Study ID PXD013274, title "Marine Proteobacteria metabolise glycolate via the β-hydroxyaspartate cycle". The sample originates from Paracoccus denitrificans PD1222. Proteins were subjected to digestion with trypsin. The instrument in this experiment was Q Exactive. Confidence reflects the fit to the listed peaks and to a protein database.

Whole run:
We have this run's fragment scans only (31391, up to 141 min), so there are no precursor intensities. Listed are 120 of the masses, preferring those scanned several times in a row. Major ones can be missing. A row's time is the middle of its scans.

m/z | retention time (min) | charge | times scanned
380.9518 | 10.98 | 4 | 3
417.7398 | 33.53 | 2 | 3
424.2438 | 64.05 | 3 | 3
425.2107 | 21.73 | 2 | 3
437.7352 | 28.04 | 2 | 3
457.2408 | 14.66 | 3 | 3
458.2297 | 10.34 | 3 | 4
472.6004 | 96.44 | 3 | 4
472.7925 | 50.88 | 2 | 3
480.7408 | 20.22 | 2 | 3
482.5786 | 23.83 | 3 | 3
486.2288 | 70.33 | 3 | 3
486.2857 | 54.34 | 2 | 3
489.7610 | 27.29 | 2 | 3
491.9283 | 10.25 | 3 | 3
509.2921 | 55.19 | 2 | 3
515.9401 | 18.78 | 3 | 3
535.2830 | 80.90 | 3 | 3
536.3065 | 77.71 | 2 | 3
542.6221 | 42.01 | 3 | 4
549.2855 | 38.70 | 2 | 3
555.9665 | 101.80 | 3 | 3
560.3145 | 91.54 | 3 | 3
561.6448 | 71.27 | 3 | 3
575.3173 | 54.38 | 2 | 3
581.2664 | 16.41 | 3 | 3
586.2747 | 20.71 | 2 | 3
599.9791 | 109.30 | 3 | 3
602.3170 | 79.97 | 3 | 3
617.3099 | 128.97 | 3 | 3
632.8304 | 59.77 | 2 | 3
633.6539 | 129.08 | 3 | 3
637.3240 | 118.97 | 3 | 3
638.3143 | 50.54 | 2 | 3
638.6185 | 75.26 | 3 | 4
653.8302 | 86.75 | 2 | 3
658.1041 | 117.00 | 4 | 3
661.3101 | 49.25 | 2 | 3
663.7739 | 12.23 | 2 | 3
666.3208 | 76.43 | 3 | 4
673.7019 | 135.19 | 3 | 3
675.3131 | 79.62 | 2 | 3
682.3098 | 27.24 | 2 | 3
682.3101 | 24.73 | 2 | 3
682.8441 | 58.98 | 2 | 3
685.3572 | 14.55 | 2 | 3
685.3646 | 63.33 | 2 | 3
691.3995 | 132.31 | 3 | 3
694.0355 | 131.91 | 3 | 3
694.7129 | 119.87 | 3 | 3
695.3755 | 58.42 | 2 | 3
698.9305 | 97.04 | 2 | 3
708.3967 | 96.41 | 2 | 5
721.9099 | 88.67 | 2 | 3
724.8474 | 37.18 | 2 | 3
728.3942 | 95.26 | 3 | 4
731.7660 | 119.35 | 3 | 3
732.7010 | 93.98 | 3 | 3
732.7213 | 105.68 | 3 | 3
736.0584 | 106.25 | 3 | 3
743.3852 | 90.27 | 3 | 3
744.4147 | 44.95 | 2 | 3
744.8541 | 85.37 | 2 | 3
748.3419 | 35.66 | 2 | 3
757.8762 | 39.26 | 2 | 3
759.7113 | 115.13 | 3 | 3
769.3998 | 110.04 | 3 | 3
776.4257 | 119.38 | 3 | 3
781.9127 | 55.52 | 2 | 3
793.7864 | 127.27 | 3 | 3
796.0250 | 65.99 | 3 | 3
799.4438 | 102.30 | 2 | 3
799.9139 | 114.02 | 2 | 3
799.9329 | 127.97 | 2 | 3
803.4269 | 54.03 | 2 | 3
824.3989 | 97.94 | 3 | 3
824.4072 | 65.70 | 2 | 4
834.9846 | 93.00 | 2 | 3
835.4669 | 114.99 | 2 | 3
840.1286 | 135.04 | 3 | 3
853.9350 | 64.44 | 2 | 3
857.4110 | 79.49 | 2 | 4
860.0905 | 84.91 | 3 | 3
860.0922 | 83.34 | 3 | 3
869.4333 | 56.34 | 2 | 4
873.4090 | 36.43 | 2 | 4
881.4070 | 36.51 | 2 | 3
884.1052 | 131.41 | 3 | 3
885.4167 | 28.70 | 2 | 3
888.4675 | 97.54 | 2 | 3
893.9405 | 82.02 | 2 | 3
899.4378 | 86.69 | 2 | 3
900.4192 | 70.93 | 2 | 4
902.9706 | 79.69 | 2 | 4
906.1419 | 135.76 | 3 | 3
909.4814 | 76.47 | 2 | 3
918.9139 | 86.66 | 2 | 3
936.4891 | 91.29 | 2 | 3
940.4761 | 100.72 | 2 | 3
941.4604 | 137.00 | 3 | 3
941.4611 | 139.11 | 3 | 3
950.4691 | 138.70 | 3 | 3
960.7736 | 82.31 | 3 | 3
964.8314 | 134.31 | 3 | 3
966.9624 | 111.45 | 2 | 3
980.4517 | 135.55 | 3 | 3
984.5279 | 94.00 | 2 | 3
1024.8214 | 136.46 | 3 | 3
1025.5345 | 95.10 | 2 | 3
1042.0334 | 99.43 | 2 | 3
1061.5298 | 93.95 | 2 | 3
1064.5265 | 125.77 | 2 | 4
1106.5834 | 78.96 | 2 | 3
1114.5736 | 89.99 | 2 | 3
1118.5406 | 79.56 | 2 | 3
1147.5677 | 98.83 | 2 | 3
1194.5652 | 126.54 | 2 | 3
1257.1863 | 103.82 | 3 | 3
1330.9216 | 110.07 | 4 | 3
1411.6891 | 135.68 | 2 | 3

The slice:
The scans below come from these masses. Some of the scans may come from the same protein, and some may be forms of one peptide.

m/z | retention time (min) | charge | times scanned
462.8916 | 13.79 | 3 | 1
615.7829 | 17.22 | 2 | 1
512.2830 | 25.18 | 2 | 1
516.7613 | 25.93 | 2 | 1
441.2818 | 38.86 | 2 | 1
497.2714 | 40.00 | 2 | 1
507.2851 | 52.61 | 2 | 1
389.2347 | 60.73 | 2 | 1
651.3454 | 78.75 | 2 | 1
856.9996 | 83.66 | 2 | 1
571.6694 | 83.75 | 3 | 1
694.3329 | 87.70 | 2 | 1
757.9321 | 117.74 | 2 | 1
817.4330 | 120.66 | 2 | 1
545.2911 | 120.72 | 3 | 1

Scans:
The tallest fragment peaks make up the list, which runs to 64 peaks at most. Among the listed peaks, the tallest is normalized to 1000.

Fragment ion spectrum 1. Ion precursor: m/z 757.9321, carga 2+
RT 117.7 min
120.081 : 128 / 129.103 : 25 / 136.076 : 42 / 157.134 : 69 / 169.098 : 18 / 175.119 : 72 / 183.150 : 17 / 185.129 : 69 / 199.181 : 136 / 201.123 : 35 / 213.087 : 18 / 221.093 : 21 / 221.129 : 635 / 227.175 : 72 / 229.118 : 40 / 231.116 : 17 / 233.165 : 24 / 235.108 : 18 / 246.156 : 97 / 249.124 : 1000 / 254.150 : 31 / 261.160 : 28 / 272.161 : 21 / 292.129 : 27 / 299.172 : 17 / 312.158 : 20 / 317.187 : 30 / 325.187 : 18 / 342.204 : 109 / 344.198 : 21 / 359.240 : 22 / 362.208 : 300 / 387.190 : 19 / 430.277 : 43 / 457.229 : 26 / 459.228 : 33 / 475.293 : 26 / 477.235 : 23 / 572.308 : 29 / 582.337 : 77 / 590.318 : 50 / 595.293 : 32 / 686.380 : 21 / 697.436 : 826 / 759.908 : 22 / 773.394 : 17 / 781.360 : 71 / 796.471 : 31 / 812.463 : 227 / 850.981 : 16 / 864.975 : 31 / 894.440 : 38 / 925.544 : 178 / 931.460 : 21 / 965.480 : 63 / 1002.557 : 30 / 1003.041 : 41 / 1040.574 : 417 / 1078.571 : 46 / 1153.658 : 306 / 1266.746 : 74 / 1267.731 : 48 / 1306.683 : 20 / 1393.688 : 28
Assignment: TFIIDIDPAVALAR
How sure: firm
Could also be: none in contention
What each peak is: 120.081 (imm F), 157.134 (int. AL-CO), 169.098 (int. PA), 175.119 (y1), 185.129 (int. AL), 199.181 (int. II-CO), 201.123 (int. ID-CO), 213.087 (int. DP), 221.129 (a2), 227.175 (int. II), 229.118 (int. ID), 231.116 (b2-H2O), 233.165 (int. FI-CO), 246.156 (y2), 249.124 (b2), 261.160 (int. FI), 342.204 (int. IID), 344.198 (b3-H2O), 359.240 (y3), 362.208 (b3), 430.277 (y4), 457.229 (int. IDID), 475.293 (b4), 572.308 (b5-H2O), 590.318 (b5), 697.436 (y7), 812.463 (y8), 925.544 (y9), 1040.574 (y10), 1153.658 (y11), 1266.746 (y12)

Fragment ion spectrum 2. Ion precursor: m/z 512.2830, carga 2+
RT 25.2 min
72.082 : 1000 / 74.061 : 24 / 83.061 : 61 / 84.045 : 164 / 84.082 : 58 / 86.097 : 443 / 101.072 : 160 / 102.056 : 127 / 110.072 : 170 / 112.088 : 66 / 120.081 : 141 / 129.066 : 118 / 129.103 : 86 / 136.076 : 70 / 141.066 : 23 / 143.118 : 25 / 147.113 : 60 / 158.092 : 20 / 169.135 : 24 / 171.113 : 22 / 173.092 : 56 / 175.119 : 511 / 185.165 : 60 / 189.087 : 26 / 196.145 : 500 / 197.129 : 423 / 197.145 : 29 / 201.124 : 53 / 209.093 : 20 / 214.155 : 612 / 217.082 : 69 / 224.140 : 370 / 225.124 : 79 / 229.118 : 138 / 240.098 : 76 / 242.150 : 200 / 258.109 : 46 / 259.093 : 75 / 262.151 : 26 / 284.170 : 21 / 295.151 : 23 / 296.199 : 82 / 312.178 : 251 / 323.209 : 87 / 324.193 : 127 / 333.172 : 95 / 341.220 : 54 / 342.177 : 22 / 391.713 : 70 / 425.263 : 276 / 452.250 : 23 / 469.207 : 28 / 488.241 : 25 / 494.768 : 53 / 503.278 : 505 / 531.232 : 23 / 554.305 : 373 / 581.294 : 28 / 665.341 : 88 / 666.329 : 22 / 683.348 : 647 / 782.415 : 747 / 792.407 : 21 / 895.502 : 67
Assignment: QLVEELHR
How sure: firm
Could also be: none in contention
What each peak is: 72.082 (imm V), 84.045 (imm E-H2O), 86.097 (imm L/I), 101.072 (a1), 102.056 (imm E), 110.072 (imm H), 112.088 (imm R-NH3), 158.092 (y1-NH3), 175.119 (y1), 201.124 (int. VE-CO), 214.155 (a2), 224.140 (b2-H2O), 225.124 (b2-NH3), 229.118 (int. VE), 242.150 (b2), 259.093 (int. EE), 295.151 (y2-NH3), 312.178 (y2), 323.209 (b3-H2O), 324.193 (b3-NH3), 333.172 (y5-H2O²⁺), 341.220 (b3), 342.177 (y5²⁺), 391.713 (y6²⁺), 425.263 (y3), 452.250 (b4-H2O), 503.278 (prec-H2O²⁺), 554.305 (y4), 581.294 (b5-H2O), 665.341 (y5-H2O), 666.329 (y5-NH3), 683.348 (y5), 782.415 (y6), 895.502 (y7)

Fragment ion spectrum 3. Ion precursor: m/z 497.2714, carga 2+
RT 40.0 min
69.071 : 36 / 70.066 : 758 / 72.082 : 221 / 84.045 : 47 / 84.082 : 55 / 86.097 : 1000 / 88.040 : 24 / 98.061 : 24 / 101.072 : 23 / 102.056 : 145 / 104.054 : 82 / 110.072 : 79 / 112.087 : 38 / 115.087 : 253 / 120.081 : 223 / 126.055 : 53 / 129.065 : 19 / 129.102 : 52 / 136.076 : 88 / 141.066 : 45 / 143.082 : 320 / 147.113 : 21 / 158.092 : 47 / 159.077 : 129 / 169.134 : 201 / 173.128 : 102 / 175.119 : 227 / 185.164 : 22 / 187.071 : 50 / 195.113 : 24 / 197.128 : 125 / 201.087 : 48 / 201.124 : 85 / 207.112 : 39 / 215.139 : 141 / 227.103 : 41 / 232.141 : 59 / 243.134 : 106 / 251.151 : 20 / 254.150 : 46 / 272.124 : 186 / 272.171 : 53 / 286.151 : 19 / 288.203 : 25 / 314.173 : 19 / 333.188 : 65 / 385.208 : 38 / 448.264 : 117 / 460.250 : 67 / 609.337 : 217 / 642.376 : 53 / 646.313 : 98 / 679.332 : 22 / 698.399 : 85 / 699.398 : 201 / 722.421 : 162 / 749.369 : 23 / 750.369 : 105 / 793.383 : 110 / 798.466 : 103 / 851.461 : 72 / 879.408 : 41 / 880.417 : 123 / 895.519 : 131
Assignment: AAELLYTGR
How sure: firm
Could also be: none in contention
What each peak is: 84.045 (imm E-H2O), 86.097 (imm L/I), 102.056 (imm E), 112.087 (imm R-NH3), 115.087 (a2), 136.076 (imm Y), 143.082 (b2), 158.092 (y1-NH3), 175.119 (y1), 232.141 (y2), 272.124 (b3), 314.173 (int. AEL), 333.188 (y3), 385.208 (b4), 609.337 (y5), 722.421 (y6), 851.461 (y7)
Looks chimeric with: ISFGEGVER/2 at m/z 497.25, with 201.124 (b2), 460.250 (y4), 646.313 (y6), 793.383 (y7), 880.417 (y8)

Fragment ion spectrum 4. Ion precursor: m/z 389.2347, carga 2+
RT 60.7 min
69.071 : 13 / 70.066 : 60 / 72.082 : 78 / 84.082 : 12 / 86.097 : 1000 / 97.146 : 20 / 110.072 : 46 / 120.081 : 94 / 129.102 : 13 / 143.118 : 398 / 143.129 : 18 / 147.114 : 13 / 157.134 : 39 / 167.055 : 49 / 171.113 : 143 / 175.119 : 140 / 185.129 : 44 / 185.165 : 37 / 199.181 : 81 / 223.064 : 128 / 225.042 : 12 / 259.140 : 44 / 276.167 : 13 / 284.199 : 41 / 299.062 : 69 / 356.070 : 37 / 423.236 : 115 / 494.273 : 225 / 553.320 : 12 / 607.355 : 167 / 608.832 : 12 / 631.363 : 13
Assignment: GLLAFTR
How sure: firm
Could also be: none in contention
What each peak is: 86.097 (imm L/I), 120.081 (imm F), 143.118 (a2), 157.134 (int. LA-CO), 171.113 (b2), 175.119 (y1), 185.129 (int. LA), 259.140 (y2-NH3), 276.167 (y2), 284.199 (b3), 423.236 (y3), 494.273 (y4), 607.355 (y5)

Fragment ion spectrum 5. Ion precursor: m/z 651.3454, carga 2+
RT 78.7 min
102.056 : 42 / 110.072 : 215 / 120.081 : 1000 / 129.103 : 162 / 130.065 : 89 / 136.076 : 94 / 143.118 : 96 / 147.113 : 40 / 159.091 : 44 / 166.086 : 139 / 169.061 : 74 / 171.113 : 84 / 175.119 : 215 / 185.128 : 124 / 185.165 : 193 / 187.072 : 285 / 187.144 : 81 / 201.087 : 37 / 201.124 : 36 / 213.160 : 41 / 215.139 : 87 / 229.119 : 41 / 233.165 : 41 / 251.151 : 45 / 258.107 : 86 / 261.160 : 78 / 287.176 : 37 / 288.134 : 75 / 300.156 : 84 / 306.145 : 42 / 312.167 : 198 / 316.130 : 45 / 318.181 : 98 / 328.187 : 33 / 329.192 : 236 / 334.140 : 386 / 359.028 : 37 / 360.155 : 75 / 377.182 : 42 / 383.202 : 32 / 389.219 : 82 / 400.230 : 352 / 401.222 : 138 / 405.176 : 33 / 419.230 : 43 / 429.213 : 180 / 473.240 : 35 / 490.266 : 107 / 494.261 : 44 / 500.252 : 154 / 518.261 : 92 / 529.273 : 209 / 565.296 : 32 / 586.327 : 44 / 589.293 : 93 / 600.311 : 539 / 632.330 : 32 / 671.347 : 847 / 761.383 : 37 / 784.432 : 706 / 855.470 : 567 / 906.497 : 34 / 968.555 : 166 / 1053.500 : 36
Assignment: EGFLALAAEAPGR
How sure: firm
Could also be: none in contention
What each peak is: 102.056 (a1), 120.081 (imm F), 169.061 (b2-H2O), 175.119 (y1), 185.128 (int. LA), 187.072 (b2), 201.087 (int. AE), 233.165 (int. FL-CO), 261.160 (int. FL), 306.145 (a3), 312.167 (y3-NH3), 316.130 (b3-H2O), 318.181 (int. GFL), 329.192 (y3), 334.140 (b3), 383.202 (y4-NH3), 389.219 (int. GFLA), 400.230 (y4), 419.230 (y9-H2O²⁺), 429.213 (b4-H2O), 490.266 (a5), 500.252 (b5-H2O), 518.261 (b5), 529.273 (y5), 600.311 (y6), 671.347 (y7), 784.432 (y8), 855.470 (y9), 968.555 (y10)

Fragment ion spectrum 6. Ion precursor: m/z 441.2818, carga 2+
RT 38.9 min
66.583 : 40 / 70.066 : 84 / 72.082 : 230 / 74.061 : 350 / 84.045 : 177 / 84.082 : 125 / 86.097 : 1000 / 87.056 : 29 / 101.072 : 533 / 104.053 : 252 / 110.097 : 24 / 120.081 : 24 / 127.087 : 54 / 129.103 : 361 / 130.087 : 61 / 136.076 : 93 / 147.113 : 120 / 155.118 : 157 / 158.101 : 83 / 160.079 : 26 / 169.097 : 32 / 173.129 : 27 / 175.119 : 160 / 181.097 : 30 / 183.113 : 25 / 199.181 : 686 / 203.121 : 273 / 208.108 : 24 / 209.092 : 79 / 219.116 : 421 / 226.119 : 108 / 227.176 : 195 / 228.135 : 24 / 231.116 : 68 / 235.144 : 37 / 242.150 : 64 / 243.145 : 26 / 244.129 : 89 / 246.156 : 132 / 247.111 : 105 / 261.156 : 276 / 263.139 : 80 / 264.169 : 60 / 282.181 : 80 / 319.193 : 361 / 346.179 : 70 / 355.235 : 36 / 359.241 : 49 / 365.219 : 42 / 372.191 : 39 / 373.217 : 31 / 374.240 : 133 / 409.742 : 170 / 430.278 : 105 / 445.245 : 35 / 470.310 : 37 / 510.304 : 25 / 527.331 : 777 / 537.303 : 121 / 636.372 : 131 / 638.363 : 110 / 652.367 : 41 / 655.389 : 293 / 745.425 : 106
Assignment: LIQPALAR
How sure: firm
Could also be: none in contention
What each peak is: 70.066 (imm P), 84.045 (imm Q-NH3), 86.097 (imm L/I), 101.072 (imm Q), 175.119 (y1), 199.181 (a2), 227.176 (b2), 246.156 (y2), 264.169 (y5²⁺), 282.181 (int. PAL), 355.235 (b3), 359.241 (y3), 430.278 (y4), 510.304 (y5-NH3), 527.331 (y5), 638.363 (y6-NH3), 655.389 (y6)

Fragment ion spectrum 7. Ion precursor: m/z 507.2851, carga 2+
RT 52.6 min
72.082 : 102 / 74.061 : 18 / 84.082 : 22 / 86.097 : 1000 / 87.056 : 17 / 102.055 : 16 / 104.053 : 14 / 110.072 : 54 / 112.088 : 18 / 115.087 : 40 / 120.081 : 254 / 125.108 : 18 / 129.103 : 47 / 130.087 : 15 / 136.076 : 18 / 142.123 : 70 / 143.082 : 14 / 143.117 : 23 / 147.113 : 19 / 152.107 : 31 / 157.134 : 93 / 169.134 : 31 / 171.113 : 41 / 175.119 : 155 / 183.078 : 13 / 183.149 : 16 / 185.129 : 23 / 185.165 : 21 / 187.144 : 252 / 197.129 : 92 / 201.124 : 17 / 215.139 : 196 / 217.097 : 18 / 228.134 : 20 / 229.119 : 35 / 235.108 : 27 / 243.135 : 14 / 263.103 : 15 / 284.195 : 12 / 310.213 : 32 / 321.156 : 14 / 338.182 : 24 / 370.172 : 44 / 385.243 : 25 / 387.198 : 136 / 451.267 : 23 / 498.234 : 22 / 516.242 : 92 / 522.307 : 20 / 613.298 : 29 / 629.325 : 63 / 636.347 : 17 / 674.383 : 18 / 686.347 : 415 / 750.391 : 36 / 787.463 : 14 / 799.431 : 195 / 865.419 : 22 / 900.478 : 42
Assignment: LTIGIEPDR
How sure: firm
Could also be: none in contention
What each peak is: 74.061 (imm T), 86.097 (imm L/I), 102.055 (imm E), 112.088 (imm R-NH3), 143.117 (int. IG-CO), 171.113 (int. IG), 175.119 (y1), 187.144 (a2), 197.129 (b2-H2O), 215.139 (b2), 243.135 (int. IE), 284.195 (int. IGI), 310.213 (b3-H2O), 370.172 (y3-NH3), 385.243 (b4), 387.198 (y3), 498.234 (y4-H2O), 516.242 (y4), 629.325 (y5), 686.347 (y6), 799.431 (y7), 900.478 (y8)

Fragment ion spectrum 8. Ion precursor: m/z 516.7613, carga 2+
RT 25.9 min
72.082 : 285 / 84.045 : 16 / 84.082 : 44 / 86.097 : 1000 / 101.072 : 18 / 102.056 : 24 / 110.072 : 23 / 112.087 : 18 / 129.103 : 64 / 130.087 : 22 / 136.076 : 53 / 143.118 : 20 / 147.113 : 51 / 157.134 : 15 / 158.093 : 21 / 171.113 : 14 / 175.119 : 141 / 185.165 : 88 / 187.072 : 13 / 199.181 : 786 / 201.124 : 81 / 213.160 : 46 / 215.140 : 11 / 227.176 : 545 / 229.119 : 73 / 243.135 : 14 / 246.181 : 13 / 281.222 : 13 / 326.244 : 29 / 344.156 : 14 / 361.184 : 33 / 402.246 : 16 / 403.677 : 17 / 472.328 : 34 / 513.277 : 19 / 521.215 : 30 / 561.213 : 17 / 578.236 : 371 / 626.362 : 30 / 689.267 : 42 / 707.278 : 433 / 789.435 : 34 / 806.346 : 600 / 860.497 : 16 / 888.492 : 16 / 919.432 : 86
Assignment: LLVEGC[+57.0215]GER
How sure: firm
Could also be: none in contention
What each peak is: 72.082 (imm V), 84.045 (imm E-H2O), 86.097 (imm L/I), 102.056 (imm E), 112.087 (imm R-NH3), 158.093 (y1-NH3), 175.119 (y1), 185.165 (int. LV-CO), 187.072 (int. EG), 199.181 (a2), 201.124 (int. VE-CO), 213.160 (int. LV), 227.176 (b2), 229.119 (int. VE), 326.244 (b3), 344.156 (y3-NH3), 361.184 (y3), 403.677 (y7²⁺), 521.215 (y4), 561.213 (y5-NH3), 578.236 (y5), 689.267 (y6-H2O), 707.278 (y6), 806.346 (y7), 919.432 (y8)

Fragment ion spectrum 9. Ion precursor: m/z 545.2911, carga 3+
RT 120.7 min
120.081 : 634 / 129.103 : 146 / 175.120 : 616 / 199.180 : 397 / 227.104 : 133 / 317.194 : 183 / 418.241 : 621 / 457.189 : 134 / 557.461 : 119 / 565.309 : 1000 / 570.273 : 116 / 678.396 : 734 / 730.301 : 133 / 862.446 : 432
Assignment: WSPETELLLFTAAR
How sure: good
Could also be: none in contention
What each peak is: 120.081 (imm F), 175.120 (y1), 227.104 (int. PE), 317.194 (y3), 418.241 (y4), 565.309 (y5), 570.273 (int. PETEL), 678.396 (y6), 730.301 (b6)

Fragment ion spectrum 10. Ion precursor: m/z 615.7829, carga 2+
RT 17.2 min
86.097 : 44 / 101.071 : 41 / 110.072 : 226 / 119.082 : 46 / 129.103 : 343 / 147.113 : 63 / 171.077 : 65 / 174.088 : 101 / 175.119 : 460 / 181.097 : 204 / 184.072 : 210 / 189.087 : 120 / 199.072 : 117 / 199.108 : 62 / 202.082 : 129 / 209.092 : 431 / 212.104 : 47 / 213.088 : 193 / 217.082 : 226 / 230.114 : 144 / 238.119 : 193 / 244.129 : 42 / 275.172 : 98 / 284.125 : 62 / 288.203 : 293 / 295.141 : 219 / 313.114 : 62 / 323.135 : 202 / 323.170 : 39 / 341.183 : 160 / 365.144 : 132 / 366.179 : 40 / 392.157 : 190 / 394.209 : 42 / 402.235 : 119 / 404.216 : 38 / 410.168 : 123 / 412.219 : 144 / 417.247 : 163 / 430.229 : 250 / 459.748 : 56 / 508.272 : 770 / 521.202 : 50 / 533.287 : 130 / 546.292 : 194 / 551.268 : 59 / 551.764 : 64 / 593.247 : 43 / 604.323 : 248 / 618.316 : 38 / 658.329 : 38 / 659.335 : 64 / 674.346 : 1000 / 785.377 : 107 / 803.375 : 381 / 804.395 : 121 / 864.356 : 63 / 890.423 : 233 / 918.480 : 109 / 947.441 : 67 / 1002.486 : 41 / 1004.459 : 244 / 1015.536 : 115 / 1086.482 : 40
Assignment: EPGGSEGAEEIR
How sure: firm
Could also be: none in contention
What each peak is: 86.097 (imm L/I), 175.119 (y1), 184.072 (int. GGS-H2O), 199.108 (a2), 202.082 (int. GGS), 209.092 (b2-H2O), 212.104 (int. PGG), 284.125 (b3), 288.203 (y2), 323.135 (b4-H2O), 410.168 (b5-H2O), 417.247 (y3), 546.292 (y4), 551.268 (y11²⁺), 674.346 (y6), 785.377 (y7-H2O), 890.423 (y8), 947.441 (y9), 1004.459 (y10)
Looks chimeric with: TDPDKAAMQVR/2 at m/z 616.31, with 217.082 (b2), 533.287 (y4), 604.323 (y5), 918.480 (y8), 1015.536 (y9)

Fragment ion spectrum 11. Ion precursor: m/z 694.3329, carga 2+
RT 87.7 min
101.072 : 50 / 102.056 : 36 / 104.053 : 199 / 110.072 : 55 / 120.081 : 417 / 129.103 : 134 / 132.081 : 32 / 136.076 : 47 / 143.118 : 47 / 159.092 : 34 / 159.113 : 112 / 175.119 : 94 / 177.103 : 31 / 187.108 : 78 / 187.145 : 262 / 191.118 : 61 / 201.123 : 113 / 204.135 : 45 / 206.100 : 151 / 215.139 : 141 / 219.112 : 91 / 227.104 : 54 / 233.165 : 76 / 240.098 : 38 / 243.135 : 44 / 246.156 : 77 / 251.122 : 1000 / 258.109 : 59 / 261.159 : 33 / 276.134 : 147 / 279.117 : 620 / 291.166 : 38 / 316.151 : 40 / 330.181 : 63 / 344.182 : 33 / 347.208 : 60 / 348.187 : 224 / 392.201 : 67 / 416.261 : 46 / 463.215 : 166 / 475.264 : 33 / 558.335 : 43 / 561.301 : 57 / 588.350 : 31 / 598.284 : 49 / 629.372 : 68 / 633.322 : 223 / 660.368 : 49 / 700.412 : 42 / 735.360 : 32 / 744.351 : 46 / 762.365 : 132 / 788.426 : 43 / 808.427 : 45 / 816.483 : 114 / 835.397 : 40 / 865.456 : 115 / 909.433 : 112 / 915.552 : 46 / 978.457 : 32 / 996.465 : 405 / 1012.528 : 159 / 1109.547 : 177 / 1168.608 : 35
Assignment: MFISFEGIDGSGK
How sure: firm
Could also be: none in contention
What each peak is: 102.056 (imm E), 104.053 (imm M), 120.081 (imm F), 129.103 (y1-H2O), 187.108 (y2-NH3), 201.123 (int. IS), 204.135 (y2), 233.165 (int. FI-CO), 251.122 (a2), 261.159 (int. FI), 279.117 (b2), 291.166 (y3), 330.181 (y4-H2O), 348.187 (y4), 392.201 (b3), 463.215 (y5), 633.322 (y7), 744.351 (y8-H2O), 762.365 (y8), 909.433 (y9), 978.457 (y10-H2O), 996.465 (y10), 1109.547 (y11)

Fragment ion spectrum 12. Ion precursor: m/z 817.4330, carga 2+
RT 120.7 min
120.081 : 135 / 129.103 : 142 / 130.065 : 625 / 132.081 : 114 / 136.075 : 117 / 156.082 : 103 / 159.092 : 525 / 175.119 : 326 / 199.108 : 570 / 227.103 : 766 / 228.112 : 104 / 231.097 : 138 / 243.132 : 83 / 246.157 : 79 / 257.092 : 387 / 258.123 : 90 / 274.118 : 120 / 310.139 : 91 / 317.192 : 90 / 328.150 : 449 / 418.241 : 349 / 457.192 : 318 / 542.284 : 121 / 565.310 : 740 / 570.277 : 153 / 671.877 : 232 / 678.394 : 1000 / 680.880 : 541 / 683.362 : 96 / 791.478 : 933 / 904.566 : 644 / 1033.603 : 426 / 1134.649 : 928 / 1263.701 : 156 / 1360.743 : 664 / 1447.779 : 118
Same neutral mass as scan 9, at another charge and at about the same time. The peaks in common include scan 9's y1, y3, y4, y5 and y6.
Assignment: WSPETELLLFTAAR
How sure: firm
Could also be: none in contention
What each peak is: 120.081 (imm F), 159.092 (imm W), 175.119 (y1), 199.108 (int. PE-CO), 227.103 (int. PE), 231.097 (int. ET), 243.132 (int. EL), 246.157 (y2), 274.118 (b2), 310.139 (int. PET-H2O), 317.192 (y3), 328.150 (int. PET), 418.241 (y4), 457.192 (int. PETE), 565.310 (y5), 570.277 (int. PETEL), 671.877 (y12-H2O²⁺), 678.394 (y6), 680.880 (y12²⁺), 683.362 (int. PETELL), 791.478 (y7), 904.566 (y8), 1033.603 (y9), 1134.649 (y10), 1263.701 (y11), 1360.743 (y12), 1447.779 (y13)

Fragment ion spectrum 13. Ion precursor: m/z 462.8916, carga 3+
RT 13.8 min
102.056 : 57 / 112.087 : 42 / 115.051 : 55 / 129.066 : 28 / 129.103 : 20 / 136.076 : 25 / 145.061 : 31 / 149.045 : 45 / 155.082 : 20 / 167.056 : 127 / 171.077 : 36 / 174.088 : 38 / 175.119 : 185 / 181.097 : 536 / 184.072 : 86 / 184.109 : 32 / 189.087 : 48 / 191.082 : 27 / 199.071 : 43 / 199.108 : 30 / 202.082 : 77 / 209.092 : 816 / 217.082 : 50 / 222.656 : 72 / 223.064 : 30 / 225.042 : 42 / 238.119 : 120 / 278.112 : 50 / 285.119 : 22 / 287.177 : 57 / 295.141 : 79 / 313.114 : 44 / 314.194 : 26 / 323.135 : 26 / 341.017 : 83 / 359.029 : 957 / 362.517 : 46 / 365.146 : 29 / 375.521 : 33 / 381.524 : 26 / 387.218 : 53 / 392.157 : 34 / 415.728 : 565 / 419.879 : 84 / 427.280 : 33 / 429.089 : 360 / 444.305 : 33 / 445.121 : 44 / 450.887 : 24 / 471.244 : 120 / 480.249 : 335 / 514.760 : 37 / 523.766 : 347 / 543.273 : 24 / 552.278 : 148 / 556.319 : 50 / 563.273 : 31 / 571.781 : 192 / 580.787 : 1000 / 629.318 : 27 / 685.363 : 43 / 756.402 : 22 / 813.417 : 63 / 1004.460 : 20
Compared with scan 10, this peptide measures about 156.10 Da heavier. Recurring here: scan 10's y1. Moved by the same mass, divided by the ion's charge: that scan's y2 to 444.305 (y3 here), y11²⁺ to 629.318 (y12²⁺ here).
Assignment: EPGGSEGAEEIRR
How sure: firm
Could also be: none in contention
What each peak is: 102.056 (a1), 112.087 (imm R-NH3), 115.051 (int. GG), 129.066 (int. GA), 145.061 (int. GS), 155.082 (int. PG), 175.119 (y1), 184.072 (int. GGS-H2O), 189.087 (int. SE-CO), 199.071 (int. SE-H2O), 199.108 (a2), 202.082 (int. GGS), 209.092 (b2-H2O), 217.082 (int. SE), 222.656 (y3²⁺), 287.177 (y4²⁺), 314.194 (y2-NH3), 323.135 (b4-H2O), 387.218 (y6²⁺), 415.728 (y7²⁺), 419.879 (y12³⁺), 427.280 (y3-NH3), 444.305 (y3), 471.244 (y8-H2O²⁺), 480.249 (y8²⁺), 514.760 (y9-H2O²⁺), 523.766 (y9²⁺), 543.273 (y10-H2O²⁺), 552.278 (y10²⁺), 556.319 (y4-NH3), 571.781 (y11-H2O²⁺), 580.787 (y11²⁺), 629.318 (y12²⁺), 685.363 (y5-NH3), 756.402 (y6-NH3), 813.417 (y7-NH3)

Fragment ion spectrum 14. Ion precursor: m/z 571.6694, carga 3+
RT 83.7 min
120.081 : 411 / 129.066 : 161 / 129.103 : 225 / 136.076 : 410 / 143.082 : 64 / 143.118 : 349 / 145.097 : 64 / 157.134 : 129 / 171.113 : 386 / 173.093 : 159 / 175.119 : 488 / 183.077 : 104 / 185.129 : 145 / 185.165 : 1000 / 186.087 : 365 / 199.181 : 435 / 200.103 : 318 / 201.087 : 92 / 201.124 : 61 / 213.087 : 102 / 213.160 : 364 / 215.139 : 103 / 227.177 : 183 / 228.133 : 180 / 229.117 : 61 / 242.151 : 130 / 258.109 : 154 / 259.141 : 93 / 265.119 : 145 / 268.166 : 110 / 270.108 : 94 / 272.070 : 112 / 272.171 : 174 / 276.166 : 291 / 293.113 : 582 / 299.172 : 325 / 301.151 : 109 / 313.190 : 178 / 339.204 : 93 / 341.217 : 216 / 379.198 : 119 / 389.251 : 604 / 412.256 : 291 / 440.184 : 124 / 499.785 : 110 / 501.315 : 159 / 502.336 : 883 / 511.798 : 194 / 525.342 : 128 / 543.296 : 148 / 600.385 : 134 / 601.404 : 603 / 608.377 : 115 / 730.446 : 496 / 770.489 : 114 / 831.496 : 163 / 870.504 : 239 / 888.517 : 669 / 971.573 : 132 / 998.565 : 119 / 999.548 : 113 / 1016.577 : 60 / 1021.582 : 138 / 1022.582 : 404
Assignment: LVQALTAQGTEVLLTR
How sure: firm
Could also be: none in contention
What each peak is: 145.097 (int. TA-CO), 157.134 (int. AL-CO), 173.093 (int. TA), 175.119 (y1), 185.129 (int. AL), 185.165 (a2), 186.087 (int. QG), 199.181 (int. LL-CO), 200.103 (int. QA), 201.124 (int. EV-CO), 213.160 (b2), 215.139 (int. LT), 227.177 (int. LL), 228.133 (int. VQ), 229.117 (int. EV), 259.141 (y2-NH3), 276.166 (y2), 299.172 (int. VQA), 301.151 (int. TAQ), 313.190 (int. QAL), 341.217 (b3), 389.251 (y3), 412.256 (b4), 499.785 (y9-H2O²⁺), 502.336 (y4), 525.342 (b5), 601.404 (y5), 608.377 (b6-H2O), 730.446 (y6), 831.496 (y7), 870.504 (y8-H2O), 888.517 (y8), 998.565 (y9-H2O), 999.548 (y9-NH3), 1016.577 (y9)
Looks chimeric with: VAAEGLVGVAVR/2 at m/z 570.84, with 171.113 (b2), 242.151 (b3), 501.315 (y5), 600.385 (y6), 770.489 (y8)

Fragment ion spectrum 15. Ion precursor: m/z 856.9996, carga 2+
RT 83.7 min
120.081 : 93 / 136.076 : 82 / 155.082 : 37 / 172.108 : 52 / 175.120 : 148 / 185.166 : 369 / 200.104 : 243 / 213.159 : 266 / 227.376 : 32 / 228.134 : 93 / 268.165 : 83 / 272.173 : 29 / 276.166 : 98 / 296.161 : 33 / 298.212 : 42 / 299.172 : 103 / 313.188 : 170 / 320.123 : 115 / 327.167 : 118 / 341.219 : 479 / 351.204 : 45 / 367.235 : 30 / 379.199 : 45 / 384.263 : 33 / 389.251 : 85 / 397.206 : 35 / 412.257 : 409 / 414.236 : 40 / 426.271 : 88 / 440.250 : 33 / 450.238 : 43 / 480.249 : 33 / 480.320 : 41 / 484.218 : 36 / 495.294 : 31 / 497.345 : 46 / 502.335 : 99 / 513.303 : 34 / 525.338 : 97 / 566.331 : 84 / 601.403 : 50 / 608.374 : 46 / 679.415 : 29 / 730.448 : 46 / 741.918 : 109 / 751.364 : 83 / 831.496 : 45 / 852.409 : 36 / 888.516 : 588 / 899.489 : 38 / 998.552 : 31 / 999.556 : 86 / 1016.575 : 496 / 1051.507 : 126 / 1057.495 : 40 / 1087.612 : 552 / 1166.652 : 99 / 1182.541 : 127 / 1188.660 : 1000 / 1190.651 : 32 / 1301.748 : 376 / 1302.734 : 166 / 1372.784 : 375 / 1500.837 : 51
The same neutral mass as scan 14, in a different charge state and at about the same time. Recurring here: scan 14's y2, y3, y4, y5, y6, y7, y8 and y9.
Assignment: LVQALTAQGTEVLLTR
How sure: firm
Could also be: none in contention
What each peak is: 172.108 (int. QA-CO), 175.120 (y1), 185.166 (a2), 200.104 (int. QA), 213.159 (b2), 228.134 (int. VQ), 276.166 (y2), 299.172 (int. VQA), 313.188 (int. QAL), 341.219 (b3), 384.263 (a4), 389.251 (y3), 412.257 (b4), 414.236 (int. QALT), 497.345 (a5), 502.335 (y4), 525.338 (b5), 601.403 (y5), 608.374 (b6-H2O), 679.415 (b7-H2O), 730.448 (y6), 741.918 (y14-H2O²⁺), 831.496 (y7), 888.516 (y8), 999.556 (y9-NH3), 1016.575 (y9), 1087.612 (y10), 1188.660 (y11), 1301.748 (y12), 1372.784 (y13), 1500.837 (y14)
Looks chimeric with: VIDGFMAQTGDVEFGK/2 at m/z 857.41, with 351.204 (y3), 480.249 (y4), 751.364 (y7), 852.409 (y8), 1051.507 (y10), 1182.541 (y11)

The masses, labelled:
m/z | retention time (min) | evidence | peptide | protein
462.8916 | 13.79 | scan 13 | EPGGSEGAEEIRR | tmk
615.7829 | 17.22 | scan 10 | EPGGSEGAEEIR | tmk
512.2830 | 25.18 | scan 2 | QLVEELHR | tmk
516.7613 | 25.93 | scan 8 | LLVEGC[+57.0215]GER | tmk
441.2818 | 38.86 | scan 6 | LIQPALAR | tmk
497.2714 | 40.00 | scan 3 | AAELLYTGR | Enoyl-CoA hydratase (A1BCA6)
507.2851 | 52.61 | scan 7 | LTIGIEPDR | tmk
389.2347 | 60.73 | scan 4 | GLLAFTR | Enoyl-CoA hydratase (A1BCA6)
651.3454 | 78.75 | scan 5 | EGFLALAAEAPGR | tmk
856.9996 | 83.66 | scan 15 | LVQALTAQGTEVLLTR | tmk
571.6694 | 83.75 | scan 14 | LVQALTAQGTEVLLTR | tmk
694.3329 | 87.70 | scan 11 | MFISFEGIDGSGK | tmk
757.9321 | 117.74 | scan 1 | TFIIDIDPAVALAR | tmk
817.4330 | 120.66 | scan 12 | WSPETELLLFTAAR | tmk
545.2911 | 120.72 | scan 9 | WSPETELLLFTAAR | tmk

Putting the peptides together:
- Scans 1, 2, 5, 6, 7, 8, 9, 10, 11, 12, 13, 14 and 15: 11 peptides of Thymidylate kinase (tmk, A1B3Z2). These scans cover residues 1-13, 20-71, 78-85, 111-141 and 165-177 of its 199 residues.
- Scans 3 and 4: 2 peptides of Enoyl-CoA hydratase (Pden_5090, A1BCA6). These scans cover residues 87-93 and 168-176 of its 270 residues.